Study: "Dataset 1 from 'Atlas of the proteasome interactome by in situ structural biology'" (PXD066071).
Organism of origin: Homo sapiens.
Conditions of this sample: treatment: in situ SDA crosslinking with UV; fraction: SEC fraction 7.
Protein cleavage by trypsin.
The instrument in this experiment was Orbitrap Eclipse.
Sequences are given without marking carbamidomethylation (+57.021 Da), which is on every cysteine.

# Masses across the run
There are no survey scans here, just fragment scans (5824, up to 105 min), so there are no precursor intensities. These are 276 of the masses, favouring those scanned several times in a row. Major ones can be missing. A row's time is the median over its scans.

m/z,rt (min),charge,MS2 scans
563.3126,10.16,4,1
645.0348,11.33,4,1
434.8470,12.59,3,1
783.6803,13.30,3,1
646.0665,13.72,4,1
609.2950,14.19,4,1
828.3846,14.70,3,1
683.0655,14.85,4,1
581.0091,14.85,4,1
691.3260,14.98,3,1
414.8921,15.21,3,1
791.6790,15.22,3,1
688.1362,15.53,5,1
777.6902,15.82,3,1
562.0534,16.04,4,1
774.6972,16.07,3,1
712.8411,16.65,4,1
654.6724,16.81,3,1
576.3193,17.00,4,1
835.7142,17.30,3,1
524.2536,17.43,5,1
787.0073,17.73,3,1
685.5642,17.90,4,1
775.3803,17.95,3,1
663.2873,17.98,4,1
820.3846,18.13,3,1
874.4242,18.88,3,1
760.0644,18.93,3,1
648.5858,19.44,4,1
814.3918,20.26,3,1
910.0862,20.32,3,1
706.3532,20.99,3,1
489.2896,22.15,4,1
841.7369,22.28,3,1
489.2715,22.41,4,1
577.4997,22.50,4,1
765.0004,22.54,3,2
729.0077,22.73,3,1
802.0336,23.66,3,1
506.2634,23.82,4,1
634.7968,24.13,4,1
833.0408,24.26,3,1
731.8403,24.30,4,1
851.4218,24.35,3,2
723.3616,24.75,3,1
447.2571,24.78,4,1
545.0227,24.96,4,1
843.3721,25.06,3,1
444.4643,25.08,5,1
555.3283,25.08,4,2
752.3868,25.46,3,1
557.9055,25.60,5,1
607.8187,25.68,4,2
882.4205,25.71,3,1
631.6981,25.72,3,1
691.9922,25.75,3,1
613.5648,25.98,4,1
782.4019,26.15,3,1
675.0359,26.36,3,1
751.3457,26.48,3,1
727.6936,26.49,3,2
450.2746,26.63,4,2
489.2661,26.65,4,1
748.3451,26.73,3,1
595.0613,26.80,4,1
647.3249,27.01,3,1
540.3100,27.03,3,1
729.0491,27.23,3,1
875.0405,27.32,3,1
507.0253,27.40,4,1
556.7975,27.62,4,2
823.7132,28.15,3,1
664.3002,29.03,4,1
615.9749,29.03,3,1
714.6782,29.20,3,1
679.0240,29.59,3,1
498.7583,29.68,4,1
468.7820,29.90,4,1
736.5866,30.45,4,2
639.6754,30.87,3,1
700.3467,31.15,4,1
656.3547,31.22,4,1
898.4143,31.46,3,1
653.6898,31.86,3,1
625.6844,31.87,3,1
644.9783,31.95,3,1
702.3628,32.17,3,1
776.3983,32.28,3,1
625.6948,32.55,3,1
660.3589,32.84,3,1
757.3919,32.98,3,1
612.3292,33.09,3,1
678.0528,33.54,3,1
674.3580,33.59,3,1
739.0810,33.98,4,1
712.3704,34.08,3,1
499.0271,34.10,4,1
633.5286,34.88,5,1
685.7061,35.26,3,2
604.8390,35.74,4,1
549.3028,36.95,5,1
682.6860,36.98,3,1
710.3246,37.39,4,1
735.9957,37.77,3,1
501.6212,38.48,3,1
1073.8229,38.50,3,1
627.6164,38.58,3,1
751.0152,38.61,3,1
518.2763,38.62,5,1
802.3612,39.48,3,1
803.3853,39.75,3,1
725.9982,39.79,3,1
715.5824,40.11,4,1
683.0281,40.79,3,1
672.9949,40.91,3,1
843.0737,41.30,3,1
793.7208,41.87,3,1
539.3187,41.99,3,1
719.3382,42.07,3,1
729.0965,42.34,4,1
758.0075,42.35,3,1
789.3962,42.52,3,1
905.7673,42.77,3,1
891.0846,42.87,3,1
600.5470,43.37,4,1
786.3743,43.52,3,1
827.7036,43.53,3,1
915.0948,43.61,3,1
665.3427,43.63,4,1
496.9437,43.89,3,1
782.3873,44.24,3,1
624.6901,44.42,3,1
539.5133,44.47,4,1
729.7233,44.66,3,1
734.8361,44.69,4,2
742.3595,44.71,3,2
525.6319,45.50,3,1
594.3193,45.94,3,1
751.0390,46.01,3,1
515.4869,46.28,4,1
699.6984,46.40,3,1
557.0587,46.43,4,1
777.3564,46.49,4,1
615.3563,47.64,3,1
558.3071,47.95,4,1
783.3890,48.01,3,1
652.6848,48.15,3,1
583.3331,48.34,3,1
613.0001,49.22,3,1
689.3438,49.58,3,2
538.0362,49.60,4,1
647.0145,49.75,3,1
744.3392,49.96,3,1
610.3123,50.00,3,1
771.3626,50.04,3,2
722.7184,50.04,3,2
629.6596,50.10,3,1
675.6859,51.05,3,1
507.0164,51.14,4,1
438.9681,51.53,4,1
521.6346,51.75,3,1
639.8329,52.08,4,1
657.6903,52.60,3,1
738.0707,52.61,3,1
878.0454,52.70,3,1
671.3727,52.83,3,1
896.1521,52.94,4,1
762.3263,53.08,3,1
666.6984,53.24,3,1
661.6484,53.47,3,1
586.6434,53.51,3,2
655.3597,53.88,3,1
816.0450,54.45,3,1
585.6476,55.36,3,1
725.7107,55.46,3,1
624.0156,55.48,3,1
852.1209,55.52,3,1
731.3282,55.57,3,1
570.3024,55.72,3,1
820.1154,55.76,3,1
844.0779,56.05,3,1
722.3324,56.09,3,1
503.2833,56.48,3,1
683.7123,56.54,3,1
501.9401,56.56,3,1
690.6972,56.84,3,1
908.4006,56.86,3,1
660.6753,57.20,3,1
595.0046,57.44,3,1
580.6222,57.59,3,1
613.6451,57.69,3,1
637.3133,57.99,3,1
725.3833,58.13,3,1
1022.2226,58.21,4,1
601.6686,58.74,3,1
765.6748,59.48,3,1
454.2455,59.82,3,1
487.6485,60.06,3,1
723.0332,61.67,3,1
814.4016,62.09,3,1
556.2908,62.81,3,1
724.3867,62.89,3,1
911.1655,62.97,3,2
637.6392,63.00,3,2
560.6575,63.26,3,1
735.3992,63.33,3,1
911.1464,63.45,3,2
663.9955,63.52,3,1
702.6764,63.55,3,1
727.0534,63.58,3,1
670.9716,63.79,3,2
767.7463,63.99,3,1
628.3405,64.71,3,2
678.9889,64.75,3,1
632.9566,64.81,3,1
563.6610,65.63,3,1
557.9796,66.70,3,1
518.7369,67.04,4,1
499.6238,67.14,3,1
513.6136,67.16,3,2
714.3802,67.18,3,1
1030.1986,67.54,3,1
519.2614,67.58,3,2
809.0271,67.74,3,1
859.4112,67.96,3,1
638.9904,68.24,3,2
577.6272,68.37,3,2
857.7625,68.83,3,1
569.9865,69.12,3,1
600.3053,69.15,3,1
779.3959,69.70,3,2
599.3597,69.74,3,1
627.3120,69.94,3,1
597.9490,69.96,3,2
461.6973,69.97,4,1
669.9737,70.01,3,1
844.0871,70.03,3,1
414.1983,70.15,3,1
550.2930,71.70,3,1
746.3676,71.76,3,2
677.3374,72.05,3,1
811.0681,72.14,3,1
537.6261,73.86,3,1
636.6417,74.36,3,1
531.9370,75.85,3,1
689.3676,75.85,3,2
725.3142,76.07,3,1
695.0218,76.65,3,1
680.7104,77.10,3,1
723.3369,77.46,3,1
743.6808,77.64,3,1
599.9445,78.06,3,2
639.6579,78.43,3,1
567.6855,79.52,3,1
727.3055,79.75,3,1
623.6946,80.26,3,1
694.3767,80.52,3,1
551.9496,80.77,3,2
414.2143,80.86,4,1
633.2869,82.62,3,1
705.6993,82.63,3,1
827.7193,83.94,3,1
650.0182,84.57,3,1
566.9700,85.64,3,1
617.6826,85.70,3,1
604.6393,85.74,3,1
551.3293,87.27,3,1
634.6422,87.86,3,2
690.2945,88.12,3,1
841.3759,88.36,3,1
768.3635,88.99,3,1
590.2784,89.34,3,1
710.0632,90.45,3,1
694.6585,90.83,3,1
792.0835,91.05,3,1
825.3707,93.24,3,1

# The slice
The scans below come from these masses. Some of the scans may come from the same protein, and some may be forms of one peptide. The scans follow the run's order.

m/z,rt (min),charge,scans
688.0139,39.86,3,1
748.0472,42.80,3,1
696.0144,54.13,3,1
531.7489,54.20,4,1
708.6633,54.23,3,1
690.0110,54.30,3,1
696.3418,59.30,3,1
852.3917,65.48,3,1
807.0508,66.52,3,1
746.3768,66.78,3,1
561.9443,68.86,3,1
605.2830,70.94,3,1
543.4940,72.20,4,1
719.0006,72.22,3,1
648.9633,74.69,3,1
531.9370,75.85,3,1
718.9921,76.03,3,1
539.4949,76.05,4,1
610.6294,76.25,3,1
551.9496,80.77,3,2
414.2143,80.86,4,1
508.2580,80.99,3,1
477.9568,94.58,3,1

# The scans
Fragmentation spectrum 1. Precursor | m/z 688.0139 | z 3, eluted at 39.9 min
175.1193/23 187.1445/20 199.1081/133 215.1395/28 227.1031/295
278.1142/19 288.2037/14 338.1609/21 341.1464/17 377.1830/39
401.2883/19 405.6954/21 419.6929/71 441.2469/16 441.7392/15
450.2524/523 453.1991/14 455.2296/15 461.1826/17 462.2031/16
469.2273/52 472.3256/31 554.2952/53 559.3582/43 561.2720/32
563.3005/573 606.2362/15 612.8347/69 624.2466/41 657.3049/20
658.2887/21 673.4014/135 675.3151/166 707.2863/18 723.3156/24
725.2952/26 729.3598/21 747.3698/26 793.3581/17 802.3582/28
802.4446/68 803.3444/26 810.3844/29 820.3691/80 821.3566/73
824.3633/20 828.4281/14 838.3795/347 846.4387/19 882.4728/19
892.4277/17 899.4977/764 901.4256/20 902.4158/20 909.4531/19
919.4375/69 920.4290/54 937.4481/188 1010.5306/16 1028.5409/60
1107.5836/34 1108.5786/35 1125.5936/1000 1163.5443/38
Call: LTSCVNYVPEPENSALLR
ID confidence: confident, 99%
Protein: 26S proteasome non-ATPase regulatory subunit 2 (PSMD2, Q13200)
Fragment matches:
175.12 y1
187.14 a2
199.11 PE-CO internal
215.14 b2
227.10 PE internal
278.11 NY internal
288.20 y2
341.15 PEN internal
377.18 VNY internal
401.29 y3
441.25 y8-H2O(2+)
441.74 y8-NH3(2+)
450.25 y8(2+)
453.20 PEPE internal
461.18 SCVN internal
462.20 b4
472.33 y4
554.30 y10-H2O(2+)
559.36 y5
561.27 b5
563.30 y10(2+)
612.83 y11(2+)
657.30 b6-H2O
658.29 b6-NH3
673.40 y6
675.32 b6
802.44 y7
810.38 a7
820.37 b7-H2O
821.36 b7-NH3
838.38 b7
882.47 y8-NH3
899.50 y8
909.45 a8
919.44 b8-H2O
920.43 b8-NH3
937.45 b8
1010.53 y9-H2O
1028.54 y9
1107.58 y10-H2O
1108.58 y10-H2O+i
1125.59 y10
1163.54 b10

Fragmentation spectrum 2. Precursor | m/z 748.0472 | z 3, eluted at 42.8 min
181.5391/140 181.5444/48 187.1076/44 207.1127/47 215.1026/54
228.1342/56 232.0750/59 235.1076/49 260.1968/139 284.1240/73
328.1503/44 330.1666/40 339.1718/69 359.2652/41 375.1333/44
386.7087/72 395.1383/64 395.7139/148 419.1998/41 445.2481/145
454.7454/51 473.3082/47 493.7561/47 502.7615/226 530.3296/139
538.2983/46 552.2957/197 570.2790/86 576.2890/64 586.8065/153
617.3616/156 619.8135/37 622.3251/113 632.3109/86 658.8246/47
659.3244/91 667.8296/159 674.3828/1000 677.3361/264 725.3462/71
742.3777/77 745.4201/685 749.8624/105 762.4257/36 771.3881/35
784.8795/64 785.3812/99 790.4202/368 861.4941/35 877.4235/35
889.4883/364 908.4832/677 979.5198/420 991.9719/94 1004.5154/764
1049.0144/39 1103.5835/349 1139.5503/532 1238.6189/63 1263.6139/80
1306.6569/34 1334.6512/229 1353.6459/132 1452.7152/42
Call: RSFANTLVDVCAYAGSGNVLK
ID confidence: confident, 99%
Protein: 26S proteasome non-ATPase regulatory subunit 2 (PSMD2, Q13200)
Fragment matches:
187.11 VD-CO internal
207.11 SF-CO internal
215.10 VD internal
232.08 CA internal
235.11 SF internal
260.20 y2
330.17 b6-H2O(2+)
339.17 b6(2+)
359.27 y3
375.13 DVC internal
386.71 b7-H2O(2+)
395.14 CAY internal
395.71 b7(2+)
445.25 b8(2+)
454.75 y9(2+)
473.31 y4
493.76 b9-H2O(2+)
502.76 b9(2+)
530.33 y5
552.30 b10(2+)
570.28 y11(2+)
576.29 b5
617.36 y6
619.81 y12(2+)
632.31 b11(2+)
658.82 b12-H2O(2+)
659.32 b6-H2O
667.83 b12(2+)
674.38 y7
677.34 b6
742.38 precursor-NH3(3+)
745.42 y8
762.43 a7
784.88 b14(2+)
785.38 b14(2+)+i
790.42 b7
861.49 a8
889.49 b8
908.48 y9
979.52 y10
991.97 b19(2+)
1004.52 b9
1103.58 b10
1139.55 y11
1238.62 y12
1263.61 b11
1306.66 a12
1334.65 b12
1353.65 y13
1452.72 y14

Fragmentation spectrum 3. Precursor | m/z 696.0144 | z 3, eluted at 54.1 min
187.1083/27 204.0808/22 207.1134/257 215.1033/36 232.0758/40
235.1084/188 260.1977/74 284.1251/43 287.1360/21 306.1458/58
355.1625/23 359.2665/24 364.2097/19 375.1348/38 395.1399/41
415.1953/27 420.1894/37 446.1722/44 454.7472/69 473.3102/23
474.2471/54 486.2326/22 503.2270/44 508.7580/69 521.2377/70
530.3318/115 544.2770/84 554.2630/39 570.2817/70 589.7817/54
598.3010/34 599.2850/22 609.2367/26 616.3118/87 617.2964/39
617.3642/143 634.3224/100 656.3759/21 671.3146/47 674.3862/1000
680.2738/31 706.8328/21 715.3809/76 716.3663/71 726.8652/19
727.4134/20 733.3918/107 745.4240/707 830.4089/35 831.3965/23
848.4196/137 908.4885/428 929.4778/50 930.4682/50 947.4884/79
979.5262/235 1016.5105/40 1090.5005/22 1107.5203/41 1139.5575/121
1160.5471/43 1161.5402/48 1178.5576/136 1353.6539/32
Against scan 2, this peptide measures about 156.10 Da lighter. The peaks in common include scan 2's y7, y8, y9, y9(2+), y10, y11, y11(2+) and y13. Moved by the same mass: scan 2's b5 to 420.19 (b4 here), b6 to 521.24 (b5 here), b7 to 634.32 (b6 here), b8 to 733.39 (b7 here), b9 to 848.42 (b8 here).
Call: SFANTLVDVCAYAGSGNVLK
ID confidence: confident, 99%
Protein: 26S proteasome non-ATPase regulatory subunit 2 (PSMD2, Q13200)
Fragment matches:
187.11 VD-CO internal
204.08 CA-CO internal
207.11 a2
215.10 VD internal
232.08 CA internal
235.11 b2
260.20 y2
287.14 ANT internal
306.15 b3
359.27 y3
364.21 y8-H2O(2+)
375.13 DVC internal
395.14 CAY internal
420.19 b4
446.17 DVCA internal
454.75 y9(2+)
473.31 y4
503.23 b5-H2O
521.24 b5
530.33 y5
570.28 y11(2+)
616.31 b6-H2O
617.30 b6-NH3
617.36 y6
634.32 b6
656.38 y7-H2O
674.39 y7
715.38 b7-H2O
716.37 b7-NH3
726.87 y14(2+)
727.41 y8-H2O
733.39 b7
745.42 y8
830.41 b8-H2O
831.40 b8-NH3
848.42 b8
908.49 y9
929.48 b9-H2O
930.47 b9-NH3
947.49 b9
979.53 y10
1090.50 b10-NH3
1107.52 b10
1139.56 y11
1160.55 b11-H2O
1161.54 b11-NH3
1178.56 b11
1353.65 y13

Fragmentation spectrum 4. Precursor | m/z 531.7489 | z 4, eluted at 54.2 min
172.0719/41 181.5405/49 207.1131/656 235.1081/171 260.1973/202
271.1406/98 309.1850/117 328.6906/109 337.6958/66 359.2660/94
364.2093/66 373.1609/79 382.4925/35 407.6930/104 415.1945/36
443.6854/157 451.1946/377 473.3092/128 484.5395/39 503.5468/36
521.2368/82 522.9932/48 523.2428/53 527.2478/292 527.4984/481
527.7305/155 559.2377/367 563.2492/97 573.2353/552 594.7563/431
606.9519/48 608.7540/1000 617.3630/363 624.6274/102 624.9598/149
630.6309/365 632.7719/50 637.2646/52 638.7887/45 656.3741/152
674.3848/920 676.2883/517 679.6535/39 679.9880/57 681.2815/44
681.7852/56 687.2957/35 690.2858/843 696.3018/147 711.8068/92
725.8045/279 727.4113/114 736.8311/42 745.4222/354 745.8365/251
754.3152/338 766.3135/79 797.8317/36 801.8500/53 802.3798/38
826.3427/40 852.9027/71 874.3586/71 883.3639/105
Compared with scan 3, the neutral mass is about 37.95 Da heavier. Shared peaks include that scan's b2, b5, y2, y3, y4, y6, y7 and y8. Shifted by that mass, divided by the ion's charge: that scan's y14(2+) to 745.84.
Call: SFANTLVDVCAYAGSGNVLK with a calcium ion in place of two protons (+37.947 Da) (unlocalised)
ID confidence: probable, 90%
Protein: 26S proteasome non-ATPase regulatory subunit 2 (PSMD2, Q13200)
Fragment matches:
172.07 GN internal
207.11 a2
235.11 b2
260.20 y2
271.14 GNV internal
309.19 y6(2+)
328.69 y7-H2O(2+)
337.70 y7(2+)
359.27 y3
364.21 y8-H2O(2+)
473.31 y4
521.24 b5
527.25 precursor-H2O(4+)
527.50 precursor-NH3(4+)
617.36 y6
656.37 y7-H2O
674.38 y7
687.30 y13-H2O(2+)
696.30 y13(2+)
727.41 y8-H2O
736.83 y14-H2O(2+)
745.42 y8
745.84 y14(2+)
802.38 y15(2+)
852.90 y16(2+)

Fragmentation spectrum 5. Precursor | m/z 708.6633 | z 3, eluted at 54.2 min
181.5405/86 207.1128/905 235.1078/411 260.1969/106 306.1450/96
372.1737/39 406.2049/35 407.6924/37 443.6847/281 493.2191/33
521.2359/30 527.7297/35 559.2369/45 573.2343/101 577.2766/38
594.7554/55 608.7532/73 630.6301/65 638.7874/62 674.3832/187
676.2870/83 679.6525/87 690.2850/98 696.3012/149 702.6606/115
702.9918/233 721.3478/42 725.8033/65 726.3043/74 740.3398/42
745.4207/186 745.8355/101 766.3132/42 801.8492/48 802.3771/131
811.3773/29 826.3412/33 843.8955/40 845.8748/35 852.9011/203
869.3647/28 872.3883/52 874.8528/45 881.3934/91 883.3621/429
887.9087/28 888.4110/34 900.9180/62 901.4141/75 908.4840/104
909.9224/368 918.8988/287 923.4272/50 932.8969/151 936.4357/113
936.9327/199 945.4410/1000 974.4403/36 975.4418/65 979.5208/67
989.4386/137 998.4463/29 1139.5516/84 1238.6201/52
Same neutral mass as scan 4, at another charge and at about the same time. Shared peaks include that scan's b5, y2, y7, y8, y13(2+), y14(2+), y15(2+) and y16(2+).
Call: SFANTLVDVCAYAGSGNVLK, carrying a calcium ion in place of two protons (+37.947 Da) at an undetermined site
ID confidence: probable, 90%
Protein: 26S proteasome non-ATPase regulatory subunit 2 (PSMD2, Q13200)
Fragment matches:
207.11 a2
235.11 b2
260.20 y2
306.15 b3
521.24 b5
630.63 y18(3+)
674.38 y7
679.65 y19(3+)
696.30 y13(2+)
702.66 precursor-H2O(3+)
702.99 precursor-NH3(3+)
745.42 y8
745.84 y14(2+)
802.38 y15(2+)
843.90 y16-H2O(2+)
852.90 y16(2+)
900.92 y17-H2O(2+)
901.41 y17-NH3(2+)
908.48 y9
909.92 y17(2+)
936.44 y18-H2O(2+)
936.93 y18-NH3(2+)
945.44 y18(2+)
979.52 y10
1139.55 y11
1238.62 y12

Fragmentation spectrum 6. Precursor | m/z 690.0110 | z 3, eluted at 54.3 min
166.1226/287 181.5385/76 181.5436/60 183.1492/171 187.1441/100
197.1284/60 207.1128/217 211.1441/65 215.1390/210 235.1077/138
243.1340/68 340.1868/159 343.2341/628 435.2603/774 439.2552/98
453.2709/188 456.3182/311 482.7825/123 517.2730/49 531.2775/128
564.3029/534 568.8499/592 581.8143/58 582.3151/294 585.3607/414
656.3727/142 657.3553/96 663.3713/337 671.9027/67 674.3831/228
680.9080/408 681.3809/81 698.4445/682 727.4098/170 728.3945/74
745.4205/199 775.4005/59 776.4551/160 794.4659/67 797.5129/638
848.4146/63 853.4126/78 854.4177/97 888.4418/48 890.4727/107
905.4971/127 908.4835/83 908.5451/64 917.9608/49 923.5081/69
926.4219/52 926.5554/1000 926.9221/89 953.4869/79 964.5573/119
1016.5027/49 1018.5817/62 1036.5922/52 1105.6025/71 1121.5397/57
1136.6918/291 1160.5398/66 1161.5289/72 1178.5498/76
Call: no reliable match

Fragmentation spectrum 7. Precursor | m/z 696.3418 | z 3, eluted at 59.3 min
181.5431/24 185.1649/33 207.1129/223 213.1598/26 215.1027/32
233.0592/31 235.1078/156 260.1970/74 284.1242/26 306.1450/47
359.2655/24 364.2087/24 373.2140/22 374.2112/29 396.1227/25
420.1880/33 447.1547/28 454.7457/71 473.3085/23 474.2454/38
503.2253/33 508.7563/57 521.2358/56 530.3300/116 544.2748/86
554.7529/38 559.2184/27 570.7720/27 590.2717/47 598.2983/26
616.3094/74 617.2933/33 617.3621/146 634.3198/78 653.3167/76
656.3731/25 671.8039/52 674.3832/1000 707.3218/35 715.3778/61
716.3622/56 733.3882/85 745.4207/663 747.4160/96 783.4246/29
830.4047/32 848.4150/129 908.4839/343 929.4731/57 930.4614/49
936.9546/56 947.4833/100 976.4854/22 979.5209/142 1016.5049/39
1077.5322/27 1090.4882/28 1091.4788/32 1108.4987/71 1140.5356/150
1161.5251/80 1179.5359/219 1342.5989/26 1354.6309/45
Call: no confident match

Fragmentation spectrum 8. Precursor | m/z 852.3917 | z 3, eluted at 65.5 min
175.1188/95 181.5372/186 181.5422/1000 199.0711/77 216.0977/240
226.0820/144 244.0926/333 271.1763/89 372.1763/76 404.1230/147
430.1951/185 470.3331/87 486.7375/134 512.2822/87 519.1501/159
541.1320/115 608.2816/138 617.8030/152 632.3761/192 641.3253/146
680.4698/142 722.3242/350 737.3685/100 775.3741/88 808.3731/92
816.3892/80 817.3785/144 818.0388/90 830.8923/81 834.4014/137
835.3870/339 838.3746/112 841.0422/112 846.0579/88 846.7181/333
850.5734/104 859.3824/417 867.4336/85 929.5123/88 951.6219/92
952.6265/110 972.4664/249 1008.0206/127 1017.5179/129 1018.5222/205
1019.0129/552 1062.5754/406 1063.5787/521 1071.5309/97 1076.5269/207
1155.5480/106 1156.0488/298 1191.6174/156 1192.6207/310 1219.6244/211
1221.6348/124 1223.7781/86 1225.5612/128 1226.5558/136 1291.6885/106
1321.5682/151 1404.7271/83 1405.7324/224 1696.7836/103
Call: NECDPALALLSDYVLHNSNTMR and a sodium ion in place of a proton (+21.982 Da), position not fixed by the fragments
ID confidence: probable, 90%
Protein: 26S proteasome non-ATPase regulatory subunit 2 (PSMD2, Q13200)
Fragment matches:
175.12 y1
216.10 a2
226.08 b2-H2O
244.09 b2
404.12 b3
430.20 y7(2+)
486.74 y8(2+)
541.13 b4
608.28 y5
617.80 y10(2+)
722.32 y6
775.37 y13(2+)
846.72 precursor-NH3(3+)
859.38 y7
867.43 y15(2+)
972.47 y8
1008.02 y18(2+)
1071.53 y9
1076.53 y19(2+)
1321.57 b12
1696.78 b15

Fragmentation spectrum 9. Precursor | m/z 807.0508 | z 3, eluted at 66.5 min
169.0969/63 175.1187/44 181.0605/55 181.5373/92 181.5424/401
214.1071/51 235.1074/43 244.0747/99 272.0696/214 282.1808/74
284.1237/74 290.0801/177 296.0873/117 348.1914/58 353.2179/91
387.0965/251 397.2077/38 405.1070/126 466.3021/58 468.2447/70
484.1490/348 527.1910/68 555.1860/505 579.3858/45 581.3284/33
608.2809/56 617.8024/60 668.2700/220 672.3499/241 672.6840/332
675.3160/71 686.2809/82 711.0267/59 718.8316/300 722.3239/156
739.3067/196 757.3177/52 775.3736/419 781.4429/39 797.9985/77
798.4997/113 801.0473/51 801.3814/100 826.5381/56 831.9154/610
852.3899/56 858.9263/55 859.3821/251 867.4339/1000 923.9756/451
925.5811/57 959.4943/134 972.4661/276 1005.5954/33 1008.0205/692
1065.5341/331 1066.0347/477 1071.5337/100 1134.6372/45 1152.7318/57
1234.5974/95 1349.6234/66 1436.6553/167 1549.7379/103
Compared with scan 8, this peptide measures about 136.02 Da lighter. The peaks in common include that scan's y6, y7, y8, y9, y10(2+), y13(2+), y15(2+) and y18(2+). Moved by the same mass: that scan's b4 to 405.11 (b3 here).
Call: ECDPALALLSDYVLHNSNTMR
ID confidence: confident, 99%
Protein: 26S proteasome non-ATPase regulatory subunit 2 (PSMD2, Q13200)
Fragment matches:
169.10 PA internal
175.12 y1
272.07 b2-H2O
282.18 PAL internal
284.12 DPA internal
290.08 b2
353.22 PALA internal
387.10 b3-H2O
397.21 DPAL internal
405.11 b3
466.30 PALAL internal
484.15 b4-H2O
555.19 b5-H2O
579.39 PALALL internal
608.28 y5
617.80 y10(2+)
668.27 b6-H2O
672.35 y18(3+)
672.68 y18(3+)+i
675.32 y11(2+)
686.28 b6
718.83 y12(2+)
722.32 y6
739.31 b7-H2O
757.32 b7
775.37 y13(2+)
801.05 precursor-H2O(3+)
801.38 precursor-NH3(3+)
831.92 y14(2+)
852.39 b8-H2O
858.93 y15-NH3(2+)
859.38 y7
867.43 y15(2+)
923.98 y16(2+)
959.49 y17(2+)
972.47 y8
1008.02 y18(2+)
1065.53 y19(2+)
1066.03 y19(2+)+i
1071.53 y9
1234.60 y10
1349.62 y11
1436.66 y12
1549.74 y13

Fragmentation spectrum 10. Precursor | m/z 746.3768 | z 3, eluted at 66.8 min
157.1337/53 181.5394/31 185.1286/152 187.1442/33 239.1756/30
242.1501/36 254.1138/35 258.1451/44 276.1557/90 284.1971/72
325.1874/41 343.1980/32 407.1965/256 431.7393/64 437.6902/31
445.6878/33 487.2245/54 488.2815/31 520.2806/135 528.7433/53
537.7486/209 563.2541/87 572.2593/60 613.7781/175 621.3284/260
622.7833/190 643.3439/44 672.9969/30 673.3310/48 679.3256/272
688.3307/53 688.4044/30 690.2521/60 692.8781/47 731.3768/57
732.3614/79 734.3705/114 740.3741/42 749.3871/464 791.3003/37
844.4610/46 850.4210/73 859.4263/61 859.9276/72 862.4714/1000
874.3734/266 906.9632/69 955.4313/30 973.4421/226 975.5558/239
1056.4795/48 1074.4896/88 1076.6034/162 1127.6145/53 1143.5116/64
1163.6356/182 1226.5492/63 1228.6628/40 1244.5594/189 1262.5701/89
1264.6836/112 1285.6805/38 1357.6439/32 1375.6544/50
Call: IAVGSCNGDVTSTILQTIMEK
ID confidence: confident, 99%
Protein: 26S proteasome non-ATPase regulatory subunit 2 (PSMD2, Q13200)
Fragment matches:
157.13 a2
185.13 b2
242.15 LQ internal
258.15 y2-H2O
276.16 y2
284.20 b3
325.19 LQT-H2O internal
343.20 LQT internal
407.20 y3
431.74 y7(2+)
488.28 y8(2+)
520.28 y4
621.33 y5
731.38 y6-H2O
732.36 y6-NH3
740.37 precursor-H2O(3+)
749.39 y6
844.46 y7-H2O
862.47 y7
874.37 b9
955.43 b10-H2O
973.44 b10
975.56 y8
1056.48 b11-H2O
1074.49 b11
1076.60 y9
1143.51 b12-H2O
1163.64 y10
1244.56 b13-H2O
1262.57 b13
1264.68 y11
1357.64 b14-H2O
1375.65 b14

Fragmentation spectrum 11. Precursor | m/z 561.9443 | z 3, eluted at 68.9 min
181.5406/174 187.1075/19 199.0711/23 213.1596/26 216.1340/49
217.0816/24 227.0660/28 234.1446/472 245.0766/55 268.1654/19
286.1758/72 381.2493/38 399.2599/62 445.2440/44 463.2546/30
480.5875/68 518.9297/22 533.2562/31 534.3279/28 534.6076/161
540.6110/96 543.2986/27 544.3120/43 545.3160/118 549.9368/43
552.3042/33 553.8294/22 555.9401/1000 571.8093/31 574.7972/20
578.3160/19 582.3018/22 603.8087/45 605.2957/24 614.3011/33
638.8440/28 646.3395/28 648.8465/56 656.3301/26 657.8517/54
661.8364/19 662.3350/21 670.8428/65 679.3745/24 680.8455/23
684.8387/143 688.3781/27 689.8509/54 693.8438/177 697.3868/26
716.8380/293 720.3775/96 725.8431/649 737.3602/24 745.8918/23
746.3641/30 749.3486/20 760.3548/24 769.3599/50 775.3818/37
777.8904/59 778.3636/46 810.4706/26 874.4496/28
Call: no peptide assigned

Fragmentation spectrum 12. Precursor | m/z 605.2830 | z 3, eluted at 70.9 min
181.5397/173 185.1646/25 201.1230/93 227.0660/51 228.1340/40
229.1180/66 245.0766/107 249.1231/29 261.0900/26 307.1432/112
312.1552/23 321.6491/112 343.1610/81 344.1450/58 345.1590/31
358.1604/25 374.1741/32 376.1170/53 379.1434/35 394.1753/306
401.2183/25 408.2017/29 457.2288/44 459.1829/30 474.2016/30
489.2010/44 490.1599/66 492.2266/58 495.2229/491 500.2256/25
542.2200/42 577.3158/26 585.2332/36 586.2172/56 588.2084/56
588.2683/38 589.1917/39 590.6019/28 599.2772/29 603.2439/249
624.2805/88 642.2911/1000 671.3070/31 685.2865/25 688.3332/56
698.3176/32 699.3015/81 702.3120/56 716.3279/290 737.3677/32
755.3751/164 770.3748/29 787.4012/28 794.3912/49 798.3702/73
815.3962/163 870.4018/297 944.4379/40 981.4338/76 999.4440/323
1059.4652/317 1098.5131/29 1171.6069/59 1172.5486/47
Call: LNDMELVEDIFTSCK
ID confidence: confident, 99%
Protein: 26S proteasome non-ATPase regulatory subunit 2 (PSMD2, Q13200)
Fragment matches:
201.12 VE-CO internal
227.07 ED-H2O internal
228.13 b2
229.12 VE internal
245.08 ED internal
249.12 FT internal
261.09 ME internal
307.14 y2
321.65 y5(2+)
343.16 b3
344.15 VED internal
358.16 EDI internal
374.17 MEL internal
376.12 DME internal
394.18 y3
457.23 LVED internal
474.20 b4
489.20 DMEL internal
490.16 NDME internal
495.22 y4
500.23 y8(2+)
585.23 b5-H2O
586.22 b5-NH3
599.28 precursor-H2O(3+)
603.24 b5
624.28 y5-H2O
642.29 y5
688.33 a6
698.32 b6-H2O
699.30 b6-NH3
716.33 b6
737.37 y6-H2O
755.38 y6
787.40 a7
798.37 b7-NH3
815.40 b7
870.40 y7
944.44 b8
981.43 y8-H2O
999.44 y8
1059.47 b9
1098.51 y9
1172.55 b10

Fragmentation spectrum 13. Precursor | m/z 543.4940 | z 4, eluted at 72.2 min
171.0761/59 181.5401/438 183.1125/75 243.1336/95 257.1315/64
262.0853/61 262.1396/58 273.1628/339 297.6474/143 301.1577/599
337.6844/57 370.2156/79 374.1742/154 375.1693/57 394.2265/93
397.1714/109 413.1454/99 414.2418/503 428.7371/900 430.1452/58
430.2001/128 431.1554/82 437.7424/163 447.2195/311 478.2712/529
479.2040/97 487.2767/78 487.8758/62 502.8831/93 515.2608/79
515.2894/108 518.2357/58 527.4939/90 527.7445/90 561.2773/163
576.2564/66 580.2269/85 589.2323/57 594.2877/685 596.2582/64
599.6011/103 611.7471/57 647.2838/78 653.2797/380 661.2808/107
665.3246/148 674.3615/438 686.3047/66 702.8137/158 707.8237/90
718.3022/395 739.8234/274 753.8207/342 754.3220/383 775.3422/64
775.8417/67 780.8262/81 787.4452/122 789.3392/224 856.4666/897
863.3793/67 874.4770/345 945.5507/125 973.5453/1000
Call: no peptide assigned

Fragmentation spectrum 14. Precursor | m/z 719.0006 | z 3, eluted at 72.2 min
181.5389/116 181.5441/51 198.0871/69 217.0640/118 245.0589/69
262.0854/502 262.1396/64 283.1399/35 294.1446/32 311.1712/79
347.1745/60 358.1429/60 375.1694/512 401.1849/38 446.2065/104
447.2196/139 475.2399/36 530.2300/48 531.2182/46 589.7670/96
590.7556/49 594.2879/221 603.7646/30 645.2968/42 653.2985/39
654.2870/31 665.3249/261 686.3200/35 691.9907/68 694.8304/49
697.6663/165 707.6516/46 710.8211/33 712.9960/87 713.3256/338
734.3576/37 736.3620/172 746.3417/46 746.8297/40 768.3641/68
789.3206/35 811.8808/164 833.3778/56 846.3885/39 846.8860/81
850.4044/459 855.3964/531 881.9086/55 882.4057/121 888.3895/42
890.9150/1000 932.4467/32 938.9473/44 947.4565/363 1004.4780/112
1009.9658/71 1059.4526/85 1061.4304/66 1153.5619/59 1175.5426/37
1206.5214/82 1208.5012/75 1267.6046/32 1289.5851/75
Call: unknown

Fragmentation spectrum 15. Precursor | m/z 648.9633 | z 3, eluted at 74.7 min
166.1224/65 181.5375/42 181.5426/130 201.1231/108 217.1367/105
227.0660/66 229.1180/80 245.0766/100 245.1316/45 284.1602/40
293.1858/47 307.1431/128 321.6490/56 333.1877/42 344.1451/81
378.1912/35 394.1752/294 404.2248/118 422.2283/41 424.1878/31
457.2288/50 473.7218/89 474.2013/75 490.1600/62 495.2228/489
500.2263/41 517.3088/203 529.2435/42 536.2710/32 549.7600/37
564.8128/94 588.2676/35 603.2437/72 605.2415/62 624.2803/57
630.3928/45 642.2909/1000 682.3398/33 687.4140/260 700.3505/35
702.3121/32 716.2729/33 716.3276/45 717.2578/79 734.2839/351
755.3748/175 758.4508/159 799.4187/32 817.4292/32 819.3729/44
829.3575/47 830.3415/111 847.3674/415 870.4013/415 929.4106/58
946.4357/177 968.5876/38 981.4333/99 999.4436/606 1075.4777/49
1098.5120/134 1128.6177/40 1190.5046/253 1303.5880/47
Against scan 12, this peptide measures about 131.04 Da heavier. Recurring here: that scan's y4, y5, y5(2+), y6, y7, y8, y8(2+) and y9. Shifted by that mass: scan 12's b3 to 474.20 (b4 here), b4 to 605.24 (b5 here), b5 to 734.28 (b6 here), b6 to 847.37 (b7 here), b7 to 946.44 (b8 here).
Call: MLNDMELVEDIFTSCK
ID confidence: confident, 99%
Protein: 26S proteasome non-ATPase regulatory subunit 2 (PSMD2, Q13200)
Fragment matches:
201.12 VE-CO internal
217.14 a2
227.07 ED-H2O internal
229.12 VE internal
245.08 ED internal
245.13 b2
307.14 y2
321.65 y5(2+)
344.15 VED internal
378.19 y6(2+)
394.18 y3
457.23 LVED internal
474.20 b4
490.16 NDME internal
495.22 y4
500.23 y8(2+)
549.76 y9(2+)
605.24 b5
624.28 y5-H2O
642.29 y5
716.27 b6-H2O
717.26 b6-NH3
734.28 b6
755.37 y6
819.37 a7
829.36 b7-H2O
830.34 b7-NH3
847.37 b7
870.40 y7
929.41 b8-NH3
946.44 b8
981.43 y8-H2O
999.44 y8
1075.48 b9
1098.51 y9
1190.50 b10
1303.59 b11

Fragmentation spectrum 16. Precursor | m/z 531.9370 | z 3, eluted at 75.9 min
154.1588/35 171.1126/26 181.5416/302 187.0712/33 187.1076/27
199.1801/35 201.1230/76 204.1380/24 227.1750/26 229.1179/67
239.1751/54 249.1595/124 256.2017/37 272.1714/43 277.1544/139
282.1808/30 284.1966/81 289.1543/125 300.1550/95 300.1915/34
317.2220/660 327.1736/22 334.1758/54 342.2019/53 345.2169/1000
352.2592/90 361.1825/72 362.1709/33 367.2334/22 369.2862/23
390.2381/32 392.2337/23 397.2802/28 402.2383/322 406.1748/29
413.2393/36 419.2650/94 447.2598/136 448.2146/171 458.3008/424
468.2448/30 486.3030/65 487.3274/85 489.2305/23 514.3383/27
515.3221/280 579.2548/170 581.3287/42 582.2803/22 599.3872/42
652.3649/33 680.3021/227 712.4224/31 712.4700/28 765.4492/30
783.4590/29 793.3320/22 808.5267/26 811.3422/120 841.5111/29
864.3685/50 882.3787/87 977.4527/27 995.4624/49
Call: ADIISVLAMTMSGER
ID confidence: confident, 99%
Protein: 26S proteasome non-ATPase regulatory subunit 2 (PSMD2, Q13200)
Fragment matches:
187.07 b2
282.18 ISV-H2O internal
284.20 VLA internal
300.16 b3
300.19 ISV internal
342.20 DII internal
361.18 y3
406.17 y7(2+)
413.24 b4
448.21 y4
489.23 y9-H2O(2+)
579.25 y5
581.33 b6-H2O
582.28 y11-H2O(2+)
680.30 y6
712.42 b7
765.45 b8-H2O
783.46 b8
793.33 y7-H2O
811.34 y7
864.37 y8-H2O
882.38 y8
977.45 y9-H2O
995.46 y9

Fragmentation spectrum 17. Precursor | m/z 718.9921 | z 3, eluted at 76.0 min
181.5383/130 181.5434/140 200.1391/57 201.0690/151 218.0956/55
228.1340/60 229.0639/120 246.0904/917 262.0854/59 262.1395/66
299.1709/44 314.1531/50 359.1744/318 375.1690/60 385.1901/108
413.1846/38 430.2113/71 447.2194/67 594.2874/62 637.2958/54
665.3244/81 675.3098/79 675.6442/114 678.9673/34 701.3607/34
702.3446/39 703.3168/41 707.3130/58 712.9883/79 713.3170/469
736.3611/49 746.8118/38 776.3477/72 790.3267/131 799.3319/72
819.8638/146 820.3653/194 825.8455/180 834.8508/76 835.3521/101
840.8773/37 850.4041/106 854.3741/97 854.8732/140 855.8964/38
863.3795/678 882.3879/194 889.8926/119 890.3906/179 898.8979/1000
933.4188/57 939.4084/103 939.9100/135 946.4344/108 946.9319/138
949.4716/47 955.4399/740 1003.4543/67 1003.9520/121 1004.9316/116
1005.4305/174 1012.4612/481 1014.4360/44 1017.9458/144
Call: no reliable match

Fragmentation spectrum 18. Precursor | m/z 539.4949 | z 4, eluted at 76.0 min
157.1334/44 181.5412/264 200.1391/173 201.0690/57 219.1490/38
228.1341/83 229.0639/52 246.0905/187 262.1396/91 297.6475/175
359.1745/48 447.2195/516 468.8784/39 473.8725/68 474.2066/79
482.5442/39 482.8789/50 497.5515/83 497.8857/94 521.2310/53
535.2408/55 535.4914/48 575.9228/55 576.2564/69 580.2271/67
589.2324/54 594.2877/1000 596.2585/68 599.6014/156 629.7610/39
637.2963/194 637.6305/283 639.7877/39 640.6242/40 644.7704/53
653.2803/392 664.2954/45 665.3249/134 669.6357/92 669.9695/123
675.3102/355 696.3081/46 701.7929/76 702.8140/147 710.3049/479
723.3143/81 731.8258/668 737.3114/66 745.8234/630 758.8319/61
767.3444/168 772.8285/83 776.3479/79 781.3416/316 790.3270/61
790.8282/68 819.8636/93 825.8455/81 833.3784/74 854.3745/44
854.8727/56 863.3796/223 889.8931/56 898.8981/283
Call: no peptide assigned

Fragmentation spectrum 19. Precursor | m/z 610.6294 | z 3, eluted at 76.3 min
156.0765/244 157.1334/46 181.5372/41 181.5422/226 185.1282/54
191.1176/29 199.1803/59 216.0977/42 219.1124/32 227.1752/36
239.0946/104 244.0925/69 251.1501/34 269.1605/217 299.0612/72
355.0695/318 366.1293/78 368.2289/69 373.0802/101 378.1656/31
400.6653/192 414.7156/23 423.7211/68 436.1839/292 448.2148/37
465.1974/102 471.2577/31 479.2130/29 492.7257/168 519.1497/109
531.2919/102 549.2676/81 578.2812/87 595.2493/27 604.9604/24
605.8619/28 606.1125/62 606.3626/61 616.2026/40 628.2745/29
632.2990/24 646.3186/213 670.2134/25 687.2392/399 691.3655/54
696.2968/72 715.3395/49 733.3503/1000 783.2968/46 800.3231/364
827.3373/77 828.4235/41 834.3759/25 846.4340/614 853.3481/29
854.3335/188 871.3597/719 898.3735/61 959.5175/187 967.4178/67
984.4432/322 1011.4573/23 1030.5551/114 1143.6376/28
Call: NECDPALALLSDYVLH
ID confidence: confident, 99%
Protein: 26S proteasome non-ATPase regulatory subunit 2 (PSMD2, Q13200)
Fragment matches:
156.08 y1
157.13 AL-CO internal
185.13 AL internal
199.18 LL-CO internal
216.10 a2
227.18 LL internal
244.09 b2
251.15 y2-H2O
269.16 y2
366.13 SDY internal
368.23 y3
378.17 DYV internal
414.72 y7-H2O(2+)
423.72 y7(2+)
465.20 SDYV internal
471.26 y8-H2O(2+)
479.21 LSDY internal
519.15 b4
531.29 y4
616.20 b5
646.32 y5
670.21 b6-NH3
687.24 b6
715.34 y6-H2O
733.35 y6
783.30 b7-NH3
800.32 b7
828.42 y7-H2O
846.43 y7
853.35 b8-H2O
854.33 b8-NH3
871.36 b8
959.52 y8
967.42 b9-NH3
984.44 b9
1030.56 y9
1143.64 y10

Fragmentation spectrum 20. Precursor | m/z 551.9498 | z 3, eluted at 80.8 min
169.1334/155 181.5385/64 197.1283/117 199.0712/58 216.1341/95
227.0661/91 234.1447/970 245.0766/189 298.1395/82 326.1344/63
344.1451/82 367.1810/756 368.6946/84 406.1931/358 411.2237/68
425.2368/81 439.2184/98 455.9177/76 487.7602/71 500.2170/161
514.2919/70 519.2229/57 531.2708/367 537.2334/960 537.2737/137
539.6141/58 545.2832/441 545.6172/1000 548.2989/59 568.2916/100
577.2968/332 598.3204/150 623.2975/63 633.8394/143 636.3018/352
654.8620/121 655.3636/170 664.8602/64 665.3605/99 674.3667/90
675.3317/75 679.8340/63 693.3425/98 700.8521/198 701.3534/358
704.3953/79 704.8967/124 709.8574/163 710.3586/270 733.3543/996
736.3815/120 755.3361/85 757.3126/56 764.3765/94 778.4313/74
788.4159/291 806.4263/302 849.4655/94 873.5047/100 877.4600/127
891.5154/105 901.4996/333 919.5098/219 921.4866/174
Call: none found

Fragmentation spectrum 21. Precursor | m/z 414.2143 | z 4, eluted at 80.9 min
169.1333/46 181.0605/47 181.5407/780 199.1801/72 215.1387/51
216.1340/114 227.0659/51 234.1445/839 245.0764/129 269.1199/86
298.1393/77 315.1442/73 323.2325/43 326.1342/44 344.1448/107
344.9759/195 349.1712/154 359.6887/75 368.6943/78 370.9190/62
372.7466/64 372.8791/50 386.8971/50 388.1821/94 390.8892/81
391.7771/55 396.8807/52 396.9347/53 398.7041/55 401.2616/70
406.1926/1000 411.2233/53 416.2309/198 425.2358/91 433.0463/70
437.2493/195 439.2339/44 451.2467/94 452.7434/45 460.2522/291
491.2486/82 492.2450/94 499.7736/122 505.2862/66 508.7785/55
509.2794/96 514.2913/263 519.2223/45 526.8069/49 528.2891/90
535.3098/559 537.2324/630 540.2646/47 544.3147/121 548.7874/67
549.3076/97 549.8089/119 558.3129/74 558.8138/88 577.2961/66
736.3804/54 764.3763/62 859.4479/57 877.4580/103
Call: no reliable match

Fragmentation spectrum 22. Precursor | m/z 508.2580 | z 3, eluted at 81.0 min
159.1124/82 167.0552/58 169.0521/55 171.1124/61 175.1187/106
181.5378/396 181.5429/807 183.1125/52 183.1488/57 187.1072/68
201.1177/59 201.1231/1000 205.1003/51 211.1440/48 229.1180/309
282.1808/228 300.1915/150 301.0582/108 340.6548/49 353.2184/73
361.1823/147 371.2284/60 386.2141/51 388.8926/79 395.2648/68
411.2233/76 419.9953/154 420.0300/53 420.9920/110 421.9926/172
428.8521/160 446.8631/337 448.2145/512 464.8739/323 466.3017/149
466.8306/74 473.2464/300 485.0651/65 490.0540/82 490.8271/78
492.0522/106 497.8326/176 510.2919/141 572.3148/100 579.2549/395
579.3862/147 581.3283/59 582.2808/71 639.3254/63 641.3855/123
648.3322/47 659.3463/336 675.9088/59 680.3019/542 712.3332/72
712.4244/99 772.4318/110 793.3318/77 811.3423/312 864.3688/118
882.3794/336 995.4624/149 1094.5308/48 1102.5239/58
Against scan 16, this peptide measures about 71.04 Da lighter. The peaks in common include scan 16's y3, y4, y5, y6, y7, y8 and y9. Shifted by that mass: scan 16's b3 to 229.12 (b2 here), b7 to 641.39 (b6 here), b8 to 712.42 (b7 here).
Call: DIISVLAMTMSGER
ID confidence: confident, 99%
Protein: 26S proteasome non-ATPase regulatory subunit 2 (PSMD2, Q13200)
Fragment matches:
159.11 SV-CO internal
175.12 y1
187.11 SV internal
201.12 a2
229.12 b2
282.18 ISV-H2O internal
300.19 ISV internal
340.65 y6(2+)
361.18 y3
371.23 SVLA internal
411.22 b4-H2O
448.21 y4
510.29 b5-H2O
579.25 y5
582.28 y11-H2O(2+)
641.39 b6
680.30 y6
712.42 b7
793.33 y7-H2O
811.34 y7
864.37 y8-H2O
882.38 y8
995.46 y9
1094.53 y10

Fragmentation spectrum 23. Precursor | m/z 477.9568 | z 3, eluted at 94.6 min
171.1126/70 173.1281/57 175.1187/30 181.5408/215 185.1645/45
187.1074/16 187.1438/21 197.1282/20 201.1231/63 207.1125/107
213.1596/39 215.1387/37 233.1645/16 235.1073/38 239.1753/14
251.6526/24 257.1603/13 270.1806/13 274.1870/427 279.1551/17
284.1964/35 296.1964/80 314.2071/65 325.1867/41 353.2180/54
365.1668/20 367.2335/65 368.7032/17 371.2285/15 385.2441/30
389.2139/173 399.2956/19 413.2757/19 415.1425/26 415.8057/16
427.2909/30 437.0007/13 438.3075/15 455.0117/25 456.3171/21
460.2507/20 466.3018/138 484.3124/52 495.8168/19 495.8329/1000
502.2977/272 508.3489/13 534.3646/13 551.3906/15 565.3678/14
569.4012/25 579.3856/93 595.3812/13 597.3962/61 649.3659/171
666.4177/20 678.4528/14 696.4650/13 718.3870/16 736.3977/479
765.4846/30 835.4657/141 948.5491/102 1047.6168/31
Call: GLLTVLVSFLDVR
ID confidence: confident, 99%
Protein: 26S proteasome non-ATPase regulatory subunit 2 (PSMD2, Q13200)
Fragment matches:
171.11 b2
173.13 TV-CO internal
175.12 y1
185.16 VL-CO internal
187.11 VS internal
187.14 LT-CO internal
197.13 LT-H2O internal
201.12 TV internal
207.11 SF-CO internal
213.16 VL internal
215.14 LT internal
235.11 SF internal
251.65 y4(2+)
257.16 y2-NH3
274.19 y2
284.20 b3
296.20 LTV-H2O internal
314.21 LTV internal
325.19 y5(2+)
367.23 b4-H2O
368.70 y6(2+)
385.24 b4
389.21 y3
413.28 TVLV internal
427.29 LLTV internal
456.32 a5
466.30 b5-H2O
484.31 b5
502.30 y4
569.40 a6
579.39 b6-H2O
597.40 b6
649.37 y5
678.45 b7-H2O
696.47 b7
718.39 y6-H2O
736.40 y6
765.48 b8-H2O
835.47 y7
948.55 y8
1047.62 y9

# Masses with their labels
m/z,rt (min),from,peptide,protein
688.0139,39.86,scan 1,LTSCVNYVPEPENSALLR,PSMD2
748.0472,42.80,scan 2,RSFANTLVDVCAYAGSGNVLK,PSMD2
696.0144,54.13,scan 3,SFANTLVDVCAYAGSGNVLK,PSMD2
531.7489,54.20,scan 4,"SFANTLVDVCAYAGSGNVLK plus a calcium ion in place of two protons (+37.947 Da), site not determined",PSMD2
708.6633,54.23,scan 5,SFANTLVDVCAYAGSGNVLK with a calcium ion in place of two protons (+37.947 Da); the site is not settled,PSMD2
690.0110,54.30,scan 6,unknown,-
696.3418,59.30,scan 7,unknown,-
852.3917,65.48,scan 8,"NECDPALALLSDYVLHNSNTMR plus a sodium ion in place of a proton (+21.982 Da), site not determined",PSMD2
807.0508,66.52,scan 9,ECDPALALLSDYVLHNSNTMR,PSMD2
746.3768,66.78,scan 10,IAVGSCNGDVTSTILQTIMEK,PSMD2
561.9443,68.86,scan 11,unknown,-
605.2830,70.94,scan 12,LNDMELVEDIFTSCK,PSMD2
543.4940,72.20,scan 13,unknown,-
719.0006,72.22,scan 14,unknown,-
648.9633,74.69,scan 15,MLNDMELVEDIFTSCK,PSMD2
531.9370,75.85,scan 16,ADIISVLAMTMSGER,PSMD2
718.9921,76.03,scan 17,unknown,-
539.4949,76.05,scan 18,unknown,-
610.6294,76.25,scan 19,NECDPALALLSDYVLH,PSMD2
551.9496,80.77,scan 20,unknown,-
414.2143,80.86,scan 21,unknown,-
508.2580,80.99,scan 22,DIISVLAMTMSGER,PSMD2
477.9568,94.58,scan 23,GLLTVLVSFLDVR,PSMD2

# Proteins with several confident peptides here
- Scans 1, 2, 3, 4, 5, 8, 9, 10, 12, 15, 16, 19, 22 and 23: 12 peptides of 26S proteasome non-ATPase regulatory subunit 2 (PSMD2, Q13200). These scans cover residues 123-137, 233-250, 271-286, 457-478, 525-545, 588-608 and 795-807 of its 908 residues.